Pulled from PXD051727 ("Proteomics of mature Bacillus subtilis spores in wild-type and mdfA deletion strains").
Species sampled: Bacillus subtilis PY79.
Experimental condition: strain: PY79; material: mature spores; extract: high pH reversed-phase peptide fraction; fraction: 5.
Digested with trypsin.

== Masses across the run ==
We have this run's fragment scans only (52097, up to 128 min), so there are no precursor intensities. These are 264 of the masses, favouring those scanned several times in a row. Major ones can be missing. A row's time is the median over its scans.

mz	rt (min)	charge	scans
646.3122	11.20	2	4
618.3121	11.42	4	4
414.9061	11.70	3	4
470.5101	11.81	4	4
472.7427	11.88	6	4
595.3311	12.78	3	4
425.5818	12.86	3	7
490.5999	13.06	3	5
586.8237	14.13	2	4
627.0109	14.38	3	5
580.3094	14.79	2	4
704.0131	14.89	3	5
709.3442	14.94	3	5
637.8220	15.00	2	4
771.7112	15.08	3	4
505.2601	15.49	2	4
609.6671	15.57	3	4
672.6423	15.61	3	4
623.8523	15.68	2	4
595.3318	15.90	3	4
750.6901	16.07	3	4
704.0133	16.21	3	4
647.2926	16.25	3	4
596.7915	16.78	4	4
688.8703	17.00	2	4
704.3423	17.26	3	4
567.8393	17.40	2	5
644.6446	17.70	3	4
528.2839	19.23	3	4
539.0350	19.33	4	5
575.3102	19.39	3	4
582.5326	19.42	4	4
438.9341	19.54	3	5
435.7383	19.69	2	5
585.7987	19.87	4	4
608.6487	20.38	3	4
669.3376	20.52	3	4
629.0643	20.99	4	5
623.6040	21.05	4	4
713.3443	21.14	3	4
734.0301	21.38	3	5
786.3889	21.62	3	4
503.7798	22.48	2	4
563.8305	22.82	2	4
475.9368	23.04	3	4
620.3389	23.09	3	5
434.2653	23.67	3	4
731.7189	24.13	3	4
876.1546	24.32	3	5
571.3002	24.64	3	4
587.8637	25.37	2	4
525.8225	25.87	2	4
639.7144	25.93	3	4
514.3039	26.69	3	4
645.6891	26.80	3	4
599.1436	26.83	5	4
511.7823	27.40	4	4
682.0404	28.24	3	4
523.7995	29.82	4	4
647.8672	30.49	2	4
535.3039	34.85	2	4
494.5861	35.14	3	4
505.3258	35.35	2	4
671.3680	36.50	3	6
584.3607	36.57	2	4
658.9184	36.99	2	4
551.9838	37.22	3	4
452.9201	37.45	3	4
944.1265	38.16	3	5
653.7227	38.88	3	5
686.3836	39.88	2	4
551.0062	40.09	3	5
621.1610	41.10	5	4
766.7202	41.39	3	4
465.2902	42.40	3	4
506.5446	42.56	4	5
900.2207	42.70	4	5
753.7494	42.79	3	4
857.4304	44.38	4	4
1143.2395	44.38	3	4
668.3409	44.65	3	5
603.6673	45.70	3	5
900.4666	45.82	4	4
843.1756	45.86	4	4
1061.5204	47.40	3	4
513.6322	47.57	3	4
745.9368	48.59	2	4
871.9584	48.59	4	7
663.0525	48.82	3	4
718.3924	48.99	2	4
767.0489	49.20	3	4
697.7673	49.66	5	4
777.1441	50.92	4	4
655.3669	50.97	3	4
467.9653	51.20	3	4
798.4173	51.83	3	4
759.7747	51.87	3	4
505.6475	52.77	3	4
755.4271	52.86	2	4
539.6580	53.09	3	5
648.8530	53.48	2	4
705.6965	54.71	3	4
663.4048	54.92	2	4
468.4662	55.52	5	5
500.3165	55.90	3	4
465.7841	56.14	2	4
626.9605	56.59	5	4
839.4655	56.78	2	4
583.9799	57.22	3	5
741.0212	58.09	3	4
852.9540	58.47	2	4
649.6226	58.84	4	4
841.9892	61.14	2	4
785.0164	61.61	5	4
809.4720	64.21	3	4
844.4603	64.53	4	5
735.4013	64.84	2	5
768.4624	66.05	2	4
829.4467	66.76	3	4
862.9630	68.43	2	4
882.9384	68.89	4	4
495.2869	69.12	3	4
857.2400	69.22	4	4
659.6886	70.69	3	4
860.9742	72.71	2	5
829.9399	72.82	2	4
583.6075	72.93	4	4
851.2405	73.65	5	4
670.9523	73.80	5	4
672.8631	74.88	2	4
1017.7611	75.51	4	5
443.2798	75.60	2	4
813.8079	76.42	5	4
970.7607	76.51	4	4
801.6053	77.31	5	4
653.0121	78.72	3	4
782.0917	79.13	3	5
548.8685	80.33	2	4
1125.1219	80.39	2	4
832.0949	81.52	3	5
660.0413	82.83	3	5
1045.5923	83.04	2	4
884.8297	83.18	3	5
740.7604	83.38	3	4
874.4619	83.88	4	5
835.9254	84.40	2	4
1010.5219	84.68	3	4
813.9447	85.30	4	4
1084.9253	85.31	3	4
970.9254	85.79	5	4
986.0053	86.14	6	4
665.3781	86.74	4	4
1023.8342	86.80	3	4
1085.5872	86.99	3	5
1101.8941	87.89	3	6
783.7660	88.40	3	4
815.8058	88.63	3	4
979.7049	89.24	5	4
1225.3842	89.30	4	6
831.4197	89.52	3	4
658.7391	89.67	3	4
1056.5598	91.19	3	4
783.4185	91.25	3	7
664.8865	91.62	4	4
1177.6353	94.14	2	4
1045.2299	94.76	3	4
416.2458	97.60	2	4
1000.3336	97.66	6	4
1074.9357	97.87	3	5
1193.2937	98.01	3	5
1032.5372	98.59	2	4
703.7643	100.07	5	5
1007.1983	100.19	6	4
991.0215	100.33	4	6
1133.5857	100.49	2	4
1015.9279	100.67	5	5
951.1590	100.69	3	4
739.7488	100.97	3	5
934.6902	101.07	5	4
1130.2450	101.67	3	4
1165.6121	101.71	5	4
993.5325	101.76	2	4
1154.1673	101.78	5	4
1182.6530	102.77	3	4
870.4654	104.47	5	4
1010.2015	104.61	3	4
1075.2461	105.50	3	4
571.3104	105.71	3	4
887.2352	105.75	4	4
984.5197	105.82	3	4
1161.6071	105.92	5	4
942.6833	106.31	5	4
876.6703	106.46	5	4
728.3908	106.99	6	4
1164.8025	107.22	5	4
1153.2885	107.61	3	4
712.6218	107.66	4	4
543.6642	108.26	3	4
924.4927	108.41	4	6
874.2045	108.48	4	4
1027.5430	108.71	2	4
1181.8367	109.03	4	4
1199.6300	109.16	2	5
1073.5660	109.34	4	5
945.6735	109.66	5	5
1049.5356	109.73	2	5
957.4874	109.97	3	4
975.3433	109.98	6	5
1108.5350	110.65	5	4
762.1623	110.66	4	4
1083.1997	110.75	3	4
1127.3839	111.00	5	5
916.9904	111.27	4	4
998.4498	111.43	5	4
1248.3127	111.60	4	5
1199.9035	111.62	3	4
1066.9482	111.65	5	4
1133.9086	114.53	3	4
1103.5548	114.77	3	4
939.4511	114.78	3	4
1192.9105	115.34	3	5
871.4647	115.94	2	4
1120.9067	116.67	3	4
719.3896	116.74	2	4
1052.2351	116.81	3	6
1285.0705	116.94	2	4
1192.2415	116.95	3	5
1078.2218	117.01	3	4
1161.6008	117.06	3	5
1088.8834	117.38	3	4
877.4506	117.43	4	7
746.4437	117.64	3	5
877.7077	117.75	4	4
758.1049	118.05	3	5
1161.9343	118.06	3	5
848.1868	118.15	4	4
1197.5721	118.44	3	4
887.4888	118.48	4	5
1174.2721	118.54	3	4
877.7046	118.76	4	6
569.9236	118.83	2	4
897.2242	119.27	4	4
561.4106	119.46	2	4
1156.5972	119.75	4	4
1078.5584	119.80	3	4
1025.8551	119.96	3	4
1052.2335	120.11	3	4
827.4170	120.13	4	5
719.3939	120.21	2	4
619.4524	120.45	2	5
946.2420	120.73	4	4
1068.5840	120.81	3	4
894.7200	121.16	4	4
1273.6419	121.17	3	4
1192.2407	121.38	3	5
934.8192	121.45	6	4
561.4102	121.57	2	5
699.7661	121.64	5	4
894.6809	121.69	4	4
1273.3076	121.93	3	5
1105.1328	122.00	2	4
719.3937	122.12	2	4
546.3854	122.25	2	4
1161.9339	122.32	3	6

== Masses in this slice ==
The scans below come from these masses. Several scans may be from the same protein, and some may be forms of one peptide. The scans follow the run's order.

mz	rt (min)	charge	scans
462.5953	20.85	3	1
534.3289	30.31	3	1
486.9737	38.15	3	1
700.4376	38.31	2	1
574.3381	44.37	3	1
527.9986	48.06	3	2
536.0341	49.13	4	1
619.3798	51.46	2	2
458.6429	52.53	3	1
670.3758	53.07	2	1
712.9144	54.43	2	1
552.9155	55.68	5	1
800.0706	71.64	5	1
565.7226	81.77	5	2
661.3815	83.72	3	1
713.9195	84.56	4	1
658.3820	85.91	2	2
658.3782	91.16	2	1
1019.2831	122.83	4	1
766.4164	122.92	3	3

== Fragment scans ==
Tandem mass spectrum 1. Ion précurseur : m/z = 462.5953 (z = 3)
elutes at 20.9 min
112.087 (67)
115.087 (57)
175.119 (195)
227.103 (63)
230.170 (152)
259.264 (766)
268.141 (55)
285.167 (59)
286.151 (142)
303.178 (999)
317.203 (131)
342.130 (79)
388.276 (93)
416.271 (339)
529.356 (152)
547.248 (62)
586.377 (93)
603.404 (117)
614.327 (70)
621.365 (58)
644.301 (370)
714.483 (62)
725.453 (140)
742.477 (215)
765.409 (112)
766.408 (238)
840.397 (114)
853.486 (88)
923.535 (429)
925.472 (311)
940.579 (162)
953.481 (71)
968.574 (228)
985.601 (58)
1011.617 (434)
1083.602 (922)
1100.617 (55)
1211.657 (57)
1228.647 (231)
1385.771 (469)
Top candidate: [TMT6plex]-SVIGRPEDQR
P(correct): 99%
Next best: none
From: Large ribosomal subunit protein uL30 (rpmD, P19947)
Assignments:
175.119	y1
303.178	y2
547.248	y4
644.301	y5
317.203	b1
416.271	b2
529.356	b3
586.377	b4
742.477	b5
968.574	b7
1083.602	b8
1211.657	b9
285.167	y2-H2O
286.151	y2-NH3
840.397	y7-NH3
953.481	y8-NH3
725.453	b5-NH3
388.276	a2
714.483	a5
940.579	a7
1385.771	p
227.103	internal-PE
342.130	internal-PED
112.087	Imm-R-NH3
230.170	tag ion

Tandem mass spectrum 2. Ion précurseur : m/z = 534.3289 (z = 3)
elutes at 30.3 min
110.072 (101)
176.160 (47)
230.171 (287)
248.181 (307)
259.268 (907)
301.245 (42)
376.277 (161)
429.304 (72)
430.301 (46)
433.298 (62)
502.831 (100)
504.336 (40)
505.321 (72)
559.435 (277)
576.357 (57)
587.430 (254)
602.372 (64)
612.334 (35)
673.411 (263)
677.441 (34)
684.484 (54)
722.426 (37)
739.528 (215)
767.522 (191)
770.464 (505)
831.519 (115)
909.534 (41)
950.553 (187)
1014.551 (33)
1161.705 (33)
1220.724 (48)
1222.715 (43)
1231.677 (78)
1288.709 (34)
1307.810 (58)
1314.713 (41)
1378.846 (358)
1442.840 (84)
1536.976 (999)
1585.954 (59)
Top candidate: [TMT6plex]-K[TMT6plex]PM[Oxidation]PPAEK[TMT6plex]
P(correct): 99%
Next best: none
From: Uncharacterized methyltransferase YodH (yodH, O34954)
Assignments:
376.277	y1
505.321	y2
576.357	y3
673.411	y4
770.464	y5
1014.551	y7
587.430	b1
684.484	b2
831.519	b3
950.553	y7-CH4SO
767.522	b3-CH4SO
1161.705	b7-CH4SO
559.435	a1
230.171	tag ion

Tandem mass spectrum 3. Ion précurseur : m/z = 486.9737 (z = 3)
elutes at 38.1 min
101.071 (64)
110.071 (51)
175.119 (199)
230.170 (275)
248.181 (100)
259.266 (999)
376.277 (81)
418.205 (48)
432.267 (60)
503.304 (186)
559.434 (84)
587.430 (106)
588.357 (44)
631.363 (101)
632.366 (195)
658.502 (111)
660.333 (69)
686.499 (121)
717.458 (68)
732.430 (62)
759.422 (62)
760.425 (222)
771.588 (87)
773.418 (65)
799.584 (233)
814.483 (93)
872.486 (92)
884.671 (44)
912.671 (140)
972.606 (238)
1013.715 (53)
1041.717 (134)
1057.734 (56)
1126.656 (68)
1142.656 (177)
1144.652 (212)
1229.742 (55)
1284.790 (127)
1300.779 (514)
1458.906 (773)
Top candidate: [TMT6plex]-K[TMT6plex]VLLEQDR
P(correct): 99%
Next best: none
From: Septation ring formation regulator EzrA (ezrA, O34894)
Assignments:
175.119	y1
418.205	y3
660.333	y5
773.418	y6
872.486	y7
587.430	b1
686.499	b2
799.584	b3
912.671	b4
1041.717	b5
1284.790	b7
559.434	a1
658.502	a2
771.588	a3
884.671	a4
1013.715	a5
1458.906	p
101.071	Imm-Q
230.170	tag ion

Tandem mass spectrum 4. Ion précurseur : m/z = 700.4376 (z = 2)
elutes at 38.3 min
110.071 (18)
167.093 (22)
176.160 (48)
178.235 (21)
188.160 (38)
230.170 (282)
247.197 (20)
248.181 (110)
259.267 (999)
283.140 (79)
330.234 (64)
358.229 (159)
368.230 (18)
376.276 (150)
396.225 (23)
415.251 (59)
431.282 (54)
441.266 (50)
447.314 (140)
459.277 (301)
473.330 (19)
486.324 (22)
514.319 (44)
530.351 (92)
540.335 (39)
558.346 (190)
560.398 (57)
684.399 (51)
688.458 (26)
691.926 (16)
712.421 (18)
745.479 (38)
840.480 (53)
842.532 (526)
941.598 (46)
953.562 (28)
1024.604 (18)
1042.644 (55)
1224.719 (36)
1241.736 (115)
Top candidate: [TMT6plex]-QTVPGQIAK[TMT6plex]
P(correct): 99%
Next best: none
From: Septation ring formation regulator EzrA (ezrA, O34894)
Assignments:
376.276	y1
447.314	y2
560.398	y3
688.458	y4
745.479	y5
842.532	y6
941.598	y7
1042.644	y8
358.229	b1
459.277	b2
558.346	b3
712.421	b5
840.480	b6
953.562	b7
1024.604	b8
441.266	b2-H2O
540.335	b3-H2O
330.234	a1
431.282	a2
530.351	a3
691.926	p-NH3++
283.140	internal-PGQ
396.225	internal-PGQI
230.170	tag ion

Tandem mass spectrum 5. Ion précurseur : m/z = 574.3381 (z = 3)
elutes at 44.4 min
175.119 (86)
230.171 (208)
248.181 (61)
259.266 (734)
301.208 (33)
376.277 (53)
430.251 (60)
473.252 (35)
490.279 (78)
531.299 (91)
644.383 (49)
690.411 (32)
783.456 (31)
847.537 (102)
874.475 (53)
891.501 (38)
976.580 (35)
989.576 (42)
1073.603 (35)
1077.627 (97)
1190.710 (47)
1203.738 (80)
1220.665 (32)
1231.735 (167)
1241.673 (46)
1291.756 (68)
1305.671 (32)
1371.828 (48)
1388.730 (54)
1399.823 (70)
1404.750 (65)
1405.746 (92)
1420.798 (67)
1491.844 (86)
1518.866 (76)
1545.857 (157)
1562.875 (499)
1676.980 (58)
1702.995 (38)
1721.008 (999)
Top candidate: [TMT6plex]-AETITEK[TMT6plex]PAFR
P(correct): 99%
Next best: none
From: Abasic site processing protein YoaM (yoaM, O34906)
Assignments:
175.119	y1
490.279	y4
847.537	y5
976.580	y6
1077.627	y7
1190.710	y8
1291.756	y9
1420.798	y10
301.208	b1
430.251	b2
531.299	b3
644.383	b4
874.475	b6
1231.735	b7
1399.823	b9
473.252	y4-NH3
1203.738	a7
1371.828	a9
1721.008	p
230.171	tag ion

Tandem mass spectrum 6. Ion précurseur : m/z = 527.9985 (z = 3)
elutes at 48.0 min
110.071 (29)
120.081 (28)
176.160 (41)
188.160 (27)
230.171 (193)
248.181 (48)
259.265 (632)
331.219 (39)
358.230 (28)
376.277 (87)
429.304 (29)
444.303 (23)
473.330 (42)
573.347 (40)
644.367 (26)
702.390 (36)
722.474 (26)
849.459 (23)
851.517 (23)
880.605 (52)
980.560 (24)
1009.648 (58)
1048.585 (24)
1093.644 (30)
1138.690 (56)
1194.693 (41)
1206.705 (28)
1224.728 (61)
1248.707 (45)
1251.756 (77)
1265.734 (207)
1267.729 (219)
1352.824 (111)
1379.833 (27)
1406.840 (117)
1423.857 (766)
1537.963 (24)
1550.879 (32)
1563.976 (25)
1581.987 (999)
Top candidate: [TMT6plex]-TLEEFK[TMT6plex]K[TMT6plex]
P(correct): 90%
Next best: none
From: Uncharacterized N-acetyltransferase YlbP (ylbP, O34468)
Assignments:
376.277	y1
880.605	y3
1009.648	y4
1138.690	y5
331.219	b1
444.303	b2
573.347	b3
702.390	b4
849.459	b5
1581.987	p
120.081	Imm-F
230.171	tag ion

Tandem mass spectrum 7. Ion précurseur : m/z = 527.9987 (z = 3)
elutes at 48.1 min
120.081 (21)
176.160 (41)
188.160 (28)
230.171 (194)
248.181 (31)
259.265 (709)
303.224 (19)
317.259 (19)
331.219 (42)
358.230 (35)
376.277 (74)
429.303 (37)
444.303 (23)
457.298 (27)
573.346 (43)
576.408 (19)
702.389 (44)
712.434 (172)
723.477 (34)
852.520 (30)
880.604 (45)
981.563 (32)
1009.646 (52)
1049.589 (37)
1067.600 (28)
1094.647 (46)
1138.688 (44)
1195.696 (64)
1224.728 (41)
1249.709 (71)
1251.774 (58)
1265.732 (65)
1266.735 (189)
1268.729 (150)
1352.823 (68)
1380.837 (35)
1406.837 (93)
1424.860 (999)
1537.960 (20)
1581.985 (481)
Same precursor as scan 6 and at about the same time. Recurring here: that scan's b1, b2, b3, b4, y1, y3, y4 and y5.
Top candidate: [TMT6plex]-TLEEFK[TMT6plex]K[TMT6plex]
P(correct): 90%
Next best: none
From: Uncharacterized N-acetyltransferase YlbP (ylbP, O34468)
Assignments:
376.277	y1
880.604	y3
1009.646	y4
1138.688	y5
1251.774	y6
331.219	b1
444.303	b2
573.346	b3
702.389	b4
303.224	a1
1581.985	p
120.081	Imm-F
230.171	tag ion

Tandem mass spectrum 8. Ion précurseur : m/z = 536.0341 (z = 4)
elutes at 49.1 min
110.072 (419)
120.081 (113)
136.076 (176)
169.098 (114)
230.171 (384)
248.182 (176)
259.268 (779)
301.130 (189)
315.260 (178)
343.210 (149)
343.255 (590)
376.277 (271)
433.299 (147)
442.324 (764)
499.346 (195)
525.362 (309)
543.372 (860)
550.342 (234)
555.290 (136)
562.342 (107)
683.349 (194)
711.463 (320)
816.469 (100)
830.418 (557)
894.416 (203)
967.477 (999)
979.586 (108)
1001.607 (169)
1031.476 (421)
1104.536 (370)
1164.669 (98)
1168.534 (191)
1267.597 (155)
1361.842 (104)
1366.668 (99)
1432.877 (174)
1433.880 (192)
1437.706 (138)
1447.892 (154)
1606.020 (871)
Top candidate: [TMT6plex]-IVTPAVYHHFQM[Oxidation]EAPR
P(correct): 99%
Next best: none
From: Holliday junction branch migration complex subunit RuvB (ruvB, O32055)
Assignments:
343.210	y3
894.416	y7
1031.476	y8
1168.534	y9
343.255	b1
442.324	b2
543.372	b3
711.463	b5
555.290	y5-CH4SO
683.349	y6-CH4SO
830.418	y7-CH4SO
967.477	y8-CH4SO
1104.536	y9-CH4SO
1267.597	y10-CH4SO
1366.668	y11-CH4SO
1437.706	y12-CH4SO
525.362	b3-H2O
315.260	a1
110.072	Imm-H
120.081	Imm-F
136.076	Imm-Y
230.171	tag ion

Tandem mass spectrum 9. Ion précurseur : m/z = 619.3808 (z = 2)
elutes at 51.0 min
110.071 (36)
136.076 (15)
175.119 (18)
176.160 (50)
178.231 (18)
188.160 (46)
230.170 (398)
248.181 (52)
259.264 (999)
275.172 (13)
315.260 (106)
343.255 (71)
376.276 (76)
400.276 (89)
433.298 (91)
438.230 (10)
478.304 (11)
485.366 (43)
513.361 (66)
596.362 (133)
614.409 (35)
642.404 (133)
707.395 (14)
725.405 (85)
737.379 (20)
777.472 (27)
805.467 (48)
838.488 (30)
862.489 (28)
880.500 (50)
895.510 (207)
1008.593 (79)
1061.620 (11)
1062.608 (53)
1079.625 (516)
Top candidate: [TMT6plex]-IGLEYGK[TMT6plex]
P(correct): 99%
Next best: none
From: Uncharacterized protein YgxA (ygxA, Q04385)
Assignments:
376.276	y1
433.298	y2
596.362	y3
725.405	y4
838.488	y5
895.510	y6
343.255	b1
400.276	b2
513.361	b3
642.404	b4
805.467	b5
862.489	b6
707.395	y4-H2O
315.260	a1
485.366	a3
614.409	a4
777.472	a5
136.076	Imm-Y
230.170	tag ion

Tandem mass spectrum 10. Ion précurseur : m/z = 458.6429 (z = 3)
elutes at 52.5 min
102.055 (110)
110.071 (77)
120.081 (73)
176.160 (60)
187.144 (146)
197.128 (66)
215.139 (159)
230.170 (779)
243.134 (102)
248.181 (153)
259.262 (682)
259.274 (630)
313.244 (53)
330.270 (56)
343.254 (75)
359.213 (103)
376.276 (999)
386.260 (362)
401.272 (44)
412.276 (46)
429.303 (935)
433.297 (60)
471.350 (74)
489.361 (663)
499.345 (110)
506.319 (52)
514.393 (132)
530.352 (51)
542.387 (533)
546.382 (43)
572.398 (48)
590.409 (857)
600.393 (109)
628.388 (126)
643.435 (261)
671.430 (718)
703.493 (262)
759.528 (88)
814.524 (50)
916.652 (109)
Top candidate: AK[TMT6plex]LEITLK[TMT6plex]
P(correct): 99%
Next best: none
From: Large ribosomal subunit protein uL30 (rpmD, P19947)
Assignments:
376.276	y1
489.361	y2
590.409	y3
703.493	y4
429.303	b2
542.387	b3
671.430	b4
471.350	y2-H2O
572.398	y3-H2O
814.524	y5-H2O
643.435	y7-NH3++
412.276	b2-NH3
514.393	a3
187.144	internal-IT-CO
197.128	internal-IT-H2O
215.139	internal-IT
243.134	internal-LE
600.393	internal-K[TMT6plex]LE
102.055	Imm-E
230.170	tag ion

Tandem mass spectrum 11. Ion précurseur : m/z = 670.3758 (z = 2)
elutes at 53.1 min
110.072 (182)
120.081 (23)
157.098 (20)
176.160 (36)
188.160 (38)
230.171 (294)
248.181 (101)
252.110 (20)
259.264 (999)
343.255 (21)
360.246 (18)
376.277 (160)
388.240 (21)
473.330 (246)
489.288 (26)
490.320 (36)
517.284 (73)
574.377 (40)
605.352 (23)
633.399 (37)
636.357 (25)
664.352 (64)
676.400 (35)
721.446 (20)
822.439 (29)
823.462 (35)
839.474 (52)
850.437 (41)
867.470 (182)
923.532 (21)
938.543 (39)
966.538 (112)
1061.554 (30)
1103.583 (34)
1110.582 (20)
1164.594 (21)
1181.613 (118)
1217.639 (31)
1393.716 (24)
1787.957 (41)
Top candidate: [TMT6plex]-SAEFWNK[TMT6plex]
P(correct): 99%
Next best: none
From: Uncharacterized N-acetyltransferase YlbP (ylbP, O34468)
Assignments:
376.277	y1
490.320	y2
676.400	y3
823.462	y4
388.240	b2
517.284	b3
664.352	b4
850.437	b5
360.246	a2
489.288	a3
636.357	a4
822.439	a5
120.081	Imm-F
230.171	tag ion

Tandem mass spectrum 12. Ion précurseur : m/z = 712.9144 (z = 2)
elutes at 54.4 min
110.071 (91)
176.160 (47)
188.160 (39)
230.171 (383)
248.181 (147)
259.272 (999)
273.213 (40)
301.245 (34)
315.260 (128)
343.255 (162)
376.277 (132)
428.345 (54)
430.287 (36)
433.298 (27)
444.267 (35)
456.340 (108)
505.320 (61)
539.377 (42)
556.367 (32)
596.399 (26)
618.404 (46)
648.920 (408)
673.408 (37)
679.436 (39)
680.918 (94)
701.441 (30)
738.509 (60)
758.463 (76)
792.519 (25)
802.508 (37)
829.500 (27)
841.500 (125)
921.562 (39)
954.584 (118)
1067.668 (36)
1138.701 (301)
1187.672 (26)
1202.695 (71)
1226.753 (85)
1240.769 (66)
Top candidate: [TMT6plex]-LLM[Oxidation]GM[Oxidation]IEK[TMT6plex]
P(correct): 65%
Next best: none
From: Holliday junction branch migration complex subunit RuvB (ruvB, O32055), if the peptide is right
Assignments:
376.277	y1
505.320	y2
618.404	y3
343.255	b1
456.340	b2
701.441	y4-CH4SO
758.463	y5-CH4SO
539.377	b3-CH4SO
596.399	b4-CH4SO
315.260	a1
428.345	a2
680.918	p-CH4SO++
230.171	tag ion

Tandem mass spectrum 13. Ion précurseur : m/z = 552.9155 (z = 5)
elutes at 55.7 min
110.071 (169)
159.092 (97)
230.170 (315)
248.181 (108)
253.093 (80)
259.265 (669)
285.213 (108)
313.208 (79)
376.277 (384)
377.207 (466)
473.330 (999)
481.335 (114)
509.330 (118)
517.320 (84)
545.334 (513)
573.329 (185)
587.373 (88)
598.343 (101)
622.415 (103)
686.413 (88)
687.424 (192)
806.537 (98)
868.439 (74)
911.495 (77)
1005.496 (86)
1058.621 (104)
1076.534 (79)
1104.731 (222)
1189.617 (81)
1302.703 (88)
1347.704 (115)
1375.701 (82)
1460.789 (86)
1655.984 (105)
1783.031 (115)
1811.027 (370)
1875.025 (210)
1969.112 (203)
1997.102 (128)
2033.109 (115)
Top candidate: [TMT6plex]-M[Oxidation]PVILAHDHEK[TMT6plex]EWLNPK[TMT6plex]
P(correct): 90%
Next best: none
From: Abasic site processing protein YoaM (yoaM, O34906)
Assignments:
376.277	y1
473.330	y2
587.373	y3
377.207	b1
573.329	b3
686.413	b4
1875.025	b12
509.330	b3-CH4SO
622.415	b4-CH4SO
806.537	b6-CH4SO
1058.621	b8-CH4SO
1811.027	b12-CH4SO
1997.102	b13-CH4SO
545.334	a3
253.093	internal-HD
110.071	Imm-H
159.092	Imm-W
230.170	tag ion

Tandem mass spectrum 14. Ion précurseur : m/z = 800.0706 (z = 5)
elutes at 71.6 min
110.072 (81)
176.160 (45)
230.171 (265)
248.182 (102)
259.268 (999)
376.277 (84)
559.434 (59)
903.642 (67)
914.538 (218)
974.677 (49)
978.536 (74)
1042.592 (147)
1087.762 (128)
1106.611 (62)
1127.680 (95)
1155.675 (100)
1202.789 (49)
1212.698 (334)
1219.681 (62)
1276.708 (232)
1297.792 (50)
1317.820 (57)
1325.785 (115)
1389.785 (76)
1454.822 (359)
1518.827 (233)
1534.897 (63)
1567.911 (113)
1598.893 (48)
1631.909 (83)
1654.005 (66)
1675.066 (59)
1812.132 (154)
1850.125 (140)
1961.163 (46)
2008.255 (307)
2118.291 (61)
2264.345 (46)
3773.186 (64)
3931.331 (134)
Top candidate: no confident match

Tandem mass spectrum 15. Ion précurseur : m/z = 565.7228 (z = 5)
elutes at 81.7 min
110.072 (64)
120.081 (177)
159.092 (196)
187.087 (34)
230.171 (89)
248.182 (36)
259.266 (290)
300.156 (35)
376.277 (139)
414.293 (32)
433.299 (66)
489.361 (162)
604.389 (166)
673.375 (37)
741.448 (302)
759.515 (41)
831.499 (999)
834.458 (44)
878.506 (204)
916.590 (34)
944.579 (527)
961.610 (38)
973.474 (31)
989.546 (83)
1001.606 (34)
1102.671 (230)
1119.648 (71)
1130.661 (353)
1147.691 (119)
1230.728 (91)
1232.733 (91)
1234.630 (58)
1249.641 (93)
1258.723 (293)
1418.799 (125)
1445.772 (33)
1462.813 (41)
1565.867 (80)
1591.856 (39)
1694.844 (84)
Top candidate: [TMT6plex]-EK[TMT6plex]DIWQFGELLQHHDLK[TMT6plex] with an M+1 precursor
P(correct): 99%
Next best: none
From: Uncharacterized protein YgxA (ygxA, Q04385)
Assignments:
376.277	y1
489.361	y2
604.389	y3
741.448	y4
878.506	y5
1119.648	y7
1232.733	y8
1418.799	y10
1565.867	y11
831.499	b3
944.579	b4
1130.661	b5
1258.723	b6
1462.813	b8
1591.856	b9
989.546	y6-NH3
916.590	a4
1102.671	a5
1230.728	a6
300.156	internal-GEL
110.072	Imm-H
120.081	Imm-F
159.092	Imm-W
230.171	tag ion

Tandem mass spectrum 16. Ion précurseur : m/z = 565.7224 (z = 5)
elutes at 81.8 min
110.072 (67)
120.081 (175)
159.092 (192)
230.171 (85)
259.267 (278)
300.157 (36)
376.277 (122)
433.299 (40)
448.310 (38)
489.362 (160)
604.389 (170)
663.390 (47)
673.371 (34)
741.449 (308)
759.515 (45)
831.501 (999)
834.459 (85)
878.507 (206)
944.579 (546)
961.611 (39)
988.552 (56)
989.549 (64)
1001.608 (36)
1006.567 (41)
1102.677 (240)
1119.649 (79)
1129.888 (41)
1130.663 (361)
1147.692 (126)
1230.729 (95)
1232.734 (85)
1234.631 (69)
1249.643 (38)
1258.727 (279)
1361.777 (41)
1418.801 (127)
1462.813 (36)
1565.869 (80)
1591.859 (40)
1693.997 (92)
Top candidate: [TMT6plex]-EK[TMT6plex]DIWQFGELLQHHDLK[TMT6plex] with an M+1 precursor
P(correct): 98%
Next best: none
From: Uncharacterized protein YgxA (ygxA, Q04385)
Assignments:
376.277	y1
489.362	y2
604.389	y3
741.449	y4
878.507	y5
1006.567	y6
1119.649	y7
1232.734	y8
1361.777	y9
1418.801	y10
1565.869	y11
831.501	b3
944.579	b4
1130.663	b5
1258.727	b6
1462.813	b8
1591.859	b9
988.552	y6-H2O
989.549	y6-NH3
1102.677	a5
1230.729	a6
300.157	internal-GEL
110.072	Imm-H
120.081	Imm-F
159.092	Imm-W
230.171	tag ion

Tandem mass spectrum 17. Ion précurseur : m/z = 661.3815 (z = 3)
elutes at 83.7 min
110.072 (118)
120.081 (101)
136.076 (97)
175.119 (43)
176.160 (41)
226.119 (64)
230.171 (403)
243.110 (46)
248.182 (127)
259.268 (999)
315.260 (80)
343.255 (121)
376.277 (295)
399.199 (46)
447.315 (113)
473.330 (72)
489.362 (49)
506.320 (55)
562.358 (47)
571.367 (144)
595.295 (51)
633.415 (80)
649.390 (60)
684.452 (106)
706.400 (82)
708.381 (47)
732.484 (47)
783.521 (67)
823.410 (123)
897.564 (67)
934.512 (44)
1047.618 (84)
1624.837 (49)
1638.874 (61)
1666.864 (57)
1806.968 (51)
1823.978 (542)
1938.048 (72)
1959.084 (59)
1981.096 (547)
Top candidate: [TMT6plex]-IYAEIDRLESWK[TMT6plex] with an M+1 precursor
P(correct): 99%
Next best: none
From: Septation ring formation regulator EzrA (ezrA, O34894)
Assignments:
376.277	y1
562.358	y2
649.390	y3
1047.618	y6
1638.874	y11
343.255	b1
506.320	b2
706.400	b4
934.512	b6
315.260	a1
136.076	Imm-Y
230.171	tag ion

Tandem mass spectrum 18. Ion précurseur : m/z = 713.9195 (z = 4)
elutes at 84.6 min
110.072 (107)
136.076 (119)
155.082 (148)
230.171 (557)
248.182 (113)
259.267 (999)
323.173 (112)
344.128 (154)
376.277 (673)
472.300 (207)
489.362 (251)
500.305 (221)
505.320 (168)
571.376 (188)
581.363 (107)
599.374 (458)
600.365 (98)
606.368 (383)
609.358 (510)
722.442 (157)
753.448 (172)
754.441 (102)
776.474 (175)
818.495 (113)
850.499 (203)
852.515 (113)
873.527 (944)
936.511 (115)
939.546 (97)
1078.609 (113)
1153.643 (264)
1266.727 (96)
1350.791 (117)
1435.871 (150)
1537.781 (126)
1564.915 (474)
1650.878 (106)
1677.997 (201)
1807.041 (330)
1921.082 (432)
Top candidate: [TMT6plex]-LEHIQLDK[TMT6plex]ELENLSNQLK[TMT6plex] with an M+1 precursor
P(correct): 98%
Next best: none
From: Septation ring formation regulator EzrA (ezrA, O34894)
Assignments:
376.277	y1
489.362	y2
818.495	y5
472.300	b2
609.358	b3
722.442	b4
850.499	b5
1078.609	b7
1435.871	b8
1564.915	b9
1677.997	b10
1807.041	b11
1921.082	b12
581.363	a3
110.072	Imm-H
230.171	tag ion

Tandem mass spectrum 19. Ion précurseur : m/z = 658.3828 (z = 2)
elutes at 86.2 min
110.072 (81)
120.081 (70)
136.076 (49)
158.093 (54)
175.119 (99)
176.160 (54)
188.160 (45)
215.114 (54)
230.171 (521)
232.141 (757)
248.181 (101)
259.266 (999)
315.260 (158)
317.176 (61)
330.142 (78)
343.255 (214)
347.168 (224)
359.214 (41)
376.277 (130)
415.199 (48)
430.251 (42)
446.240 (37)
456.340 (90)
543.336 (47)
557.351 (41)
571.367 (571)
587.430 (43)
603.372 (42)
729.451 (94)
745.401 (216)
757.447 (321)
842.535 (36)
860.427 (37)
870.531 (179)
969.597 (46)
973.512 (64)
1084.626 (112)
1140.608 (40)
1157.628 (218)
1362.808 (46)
Top candidate: [TMT6plex]-IIDWIVN[Deamidated]GR
P(correct): 99%
Next best: none
From: Uncharacterized protein YgxA (ygxA, Q04385)
Assignments:
175.119	y1
232.141	y2
347.168	y3
446.240	y4
745.401	y6
860.427	y7
973.512	y8
343.255	b1
456.340	b2
571.367	b3
757.447	b4
870.531	b5
969.597	b6
1084.626	b7
158.093	y1-NH3
215.114	y2-NH3
330.142	y3-NH3
315.260	a1
729.451	a4
842.535	a5
415.199	internal-IDW
230.171	tag ion

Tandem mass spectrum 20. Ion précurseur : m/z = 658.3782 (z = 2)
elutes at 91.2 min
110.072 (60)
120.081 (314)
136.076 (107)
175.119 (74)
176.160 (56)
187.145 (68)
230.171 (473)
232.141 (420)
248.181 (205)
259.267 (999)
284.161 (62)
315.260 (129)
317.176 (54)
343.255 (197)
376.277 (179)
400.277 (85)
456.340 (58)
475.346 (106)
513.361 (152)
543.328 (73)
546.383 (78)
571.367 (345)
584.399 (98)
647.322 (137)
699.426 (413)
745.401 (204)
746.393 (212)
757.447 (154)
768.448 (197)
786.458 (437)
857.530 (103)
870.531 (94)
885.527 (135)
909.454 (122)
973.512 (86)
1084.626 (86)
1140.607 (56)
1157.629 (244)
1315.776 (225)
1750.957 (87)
Same precursor as scan 19, but 5 min later. The peaks in common include scan 19's b3, b4, b5, b7, y1, y2, y6 and y8.
Top candidate: [TMT6plex]-IIDWIVN[Deamidated]GR
P(correct): 99%
Next best: none
From: Uncharacterized protein YgxA (ygxA, Q04385)
Assignments:
175.119	y1
232.141	y2
745.401	y6
973.512	y8
343.255	b1
456.340	b2
571.367	b3
757.447	b4
870.531	b5
1084.626	b7
315.260	a1
230.171	tag ion

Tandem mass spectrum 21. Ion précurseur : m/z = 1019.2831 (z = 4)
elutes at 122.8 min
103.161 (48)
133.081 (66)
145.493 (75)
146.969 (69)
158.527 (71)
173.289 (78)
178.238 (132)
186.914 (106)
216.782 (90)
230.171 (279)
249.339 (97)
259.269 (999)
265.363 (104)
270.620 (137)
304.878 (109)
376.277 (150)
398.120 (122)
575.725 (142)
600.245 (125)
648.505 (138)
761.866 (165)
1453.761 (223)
Top candidate: not identified

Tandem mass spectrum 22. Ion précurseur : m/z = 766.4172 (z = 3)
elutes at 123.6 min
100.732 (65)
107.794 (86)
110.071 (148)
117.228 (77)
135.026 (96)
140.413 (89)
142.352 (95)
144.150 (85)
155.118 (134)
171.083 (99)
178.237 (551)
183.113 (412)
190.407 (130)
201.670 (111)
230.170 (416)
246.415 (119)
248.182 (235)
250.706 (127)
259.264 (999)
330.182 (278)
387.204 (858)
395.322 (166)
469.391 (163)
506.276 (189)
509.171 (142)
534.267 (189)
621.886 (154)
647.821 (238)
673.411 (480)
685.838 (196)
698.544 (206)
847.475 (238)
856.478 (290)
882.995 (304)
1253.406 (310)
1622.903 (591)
Top candidate: not identified

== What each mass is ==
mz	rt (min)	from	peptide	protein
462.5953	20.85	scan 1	[TMT6plex]-SVIGRPEDQR	rpmD
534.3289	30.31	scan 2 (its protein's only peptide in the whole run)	[TMT6plex]-K[TMT6plex]PM[Oxidation]PPAEK[TMT6plex]	yodH (rests on one peptide)
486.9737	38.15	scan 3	[TMT6plex]-K[TMT6plex]VLLEQDR	ezrA
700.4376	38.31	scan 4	[TMT6plex]-QTVPGQIAK[TMT6plex]	ezrA
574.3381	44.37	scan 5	[TMT6plex]-AETITEK[TMT6plex]PAFR	yoaM
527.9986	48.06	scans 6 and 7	[TMT6plex]-TLEEFK[TMT6plex]K[TMT6plex]	ylbP
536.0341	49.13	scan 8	[TMT6plex]-IVTPAVYHHFQM[Oxidation]EAPR	ruvB
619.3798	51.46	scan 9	[TMT6plex]-IGLEYGK[TMT6plex]	ygxA
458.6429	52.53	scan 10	AK[TMT6plex]LEITLK[TMT6plex]	rpmD
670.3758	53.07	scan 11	[TMT6plex]-SAEFWNK[TMT6plex]	ylbP
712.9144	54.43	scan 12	[TMT6plex]-LLM[Oxidation]GM[Oxidation]IEK[TMT6plex] (uncertain)	ruvB, if the peptide is right
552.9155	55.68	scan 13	[TMT6plex]-M[Oxidation]PVILAHDHEK[TMT6plex]EWLNPK[TMT6plex]	yoaM
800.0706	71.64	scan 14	not assigned	-
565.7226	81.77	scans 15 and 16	[TMT6plex]-EK[TMT6plex]DIWQFGELLQHHDLK[TMT6plex] with an M+1 precursor	ygxA
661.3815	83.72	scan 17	[TMT6plex]-IYAEIDRLESWK[TMT6plex] with an M+1 precursor	ezrA
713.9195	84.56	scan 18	[TMT6plex]-LEHIQLDK[TMT6plex]ELENLSNQLK[TMT6plex] with an M+1 precursor	ezrA
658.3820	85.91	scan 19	[TMT6plex]-IIDWIVN[Deamidated]GR	ygxA
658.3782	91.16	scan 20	[TMT6plex]-IIDWIVN[Deamidated]GR	ygxA
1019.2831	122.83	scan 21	not assigned	-
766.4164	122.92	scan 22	not assigned	-

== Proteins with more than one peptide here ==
- Scans 1 and 10: 2 peptides of Large ribosomal subunit protein uL30 (rpmD, P19947). These scans cover residues 2-9 and 11-20 of its 59 residues.
- Scans 3, 4, 17 and 18: 4 peptides of Septation ring formation regulator EzrA (ezrA, O34894). These scans cover residues 25-36, 196-203, 224-232 and 247-264 of its 562 residues.
- Scans 5 and 13: 2 peptides of Abasic site processing protein YoaM (yoaM, O34906). These scans cover residues 79-89 and 166-182 of its 227 residues.
- Scans 6, 7 and 11: 2 peptides of Uncharacterized N-acetyltransferase YlbP (ylbP, O34468). These scans cover residues 13-19 and 119-125 of its 160 residues.
- Scans 9, 15, 16, 19 and 20: 3 peptides of Uncharacterized protein YgxA (ygxA, Q04385). These scans cover residues 86-94, 122-128 and 232-248 of its 294 residues.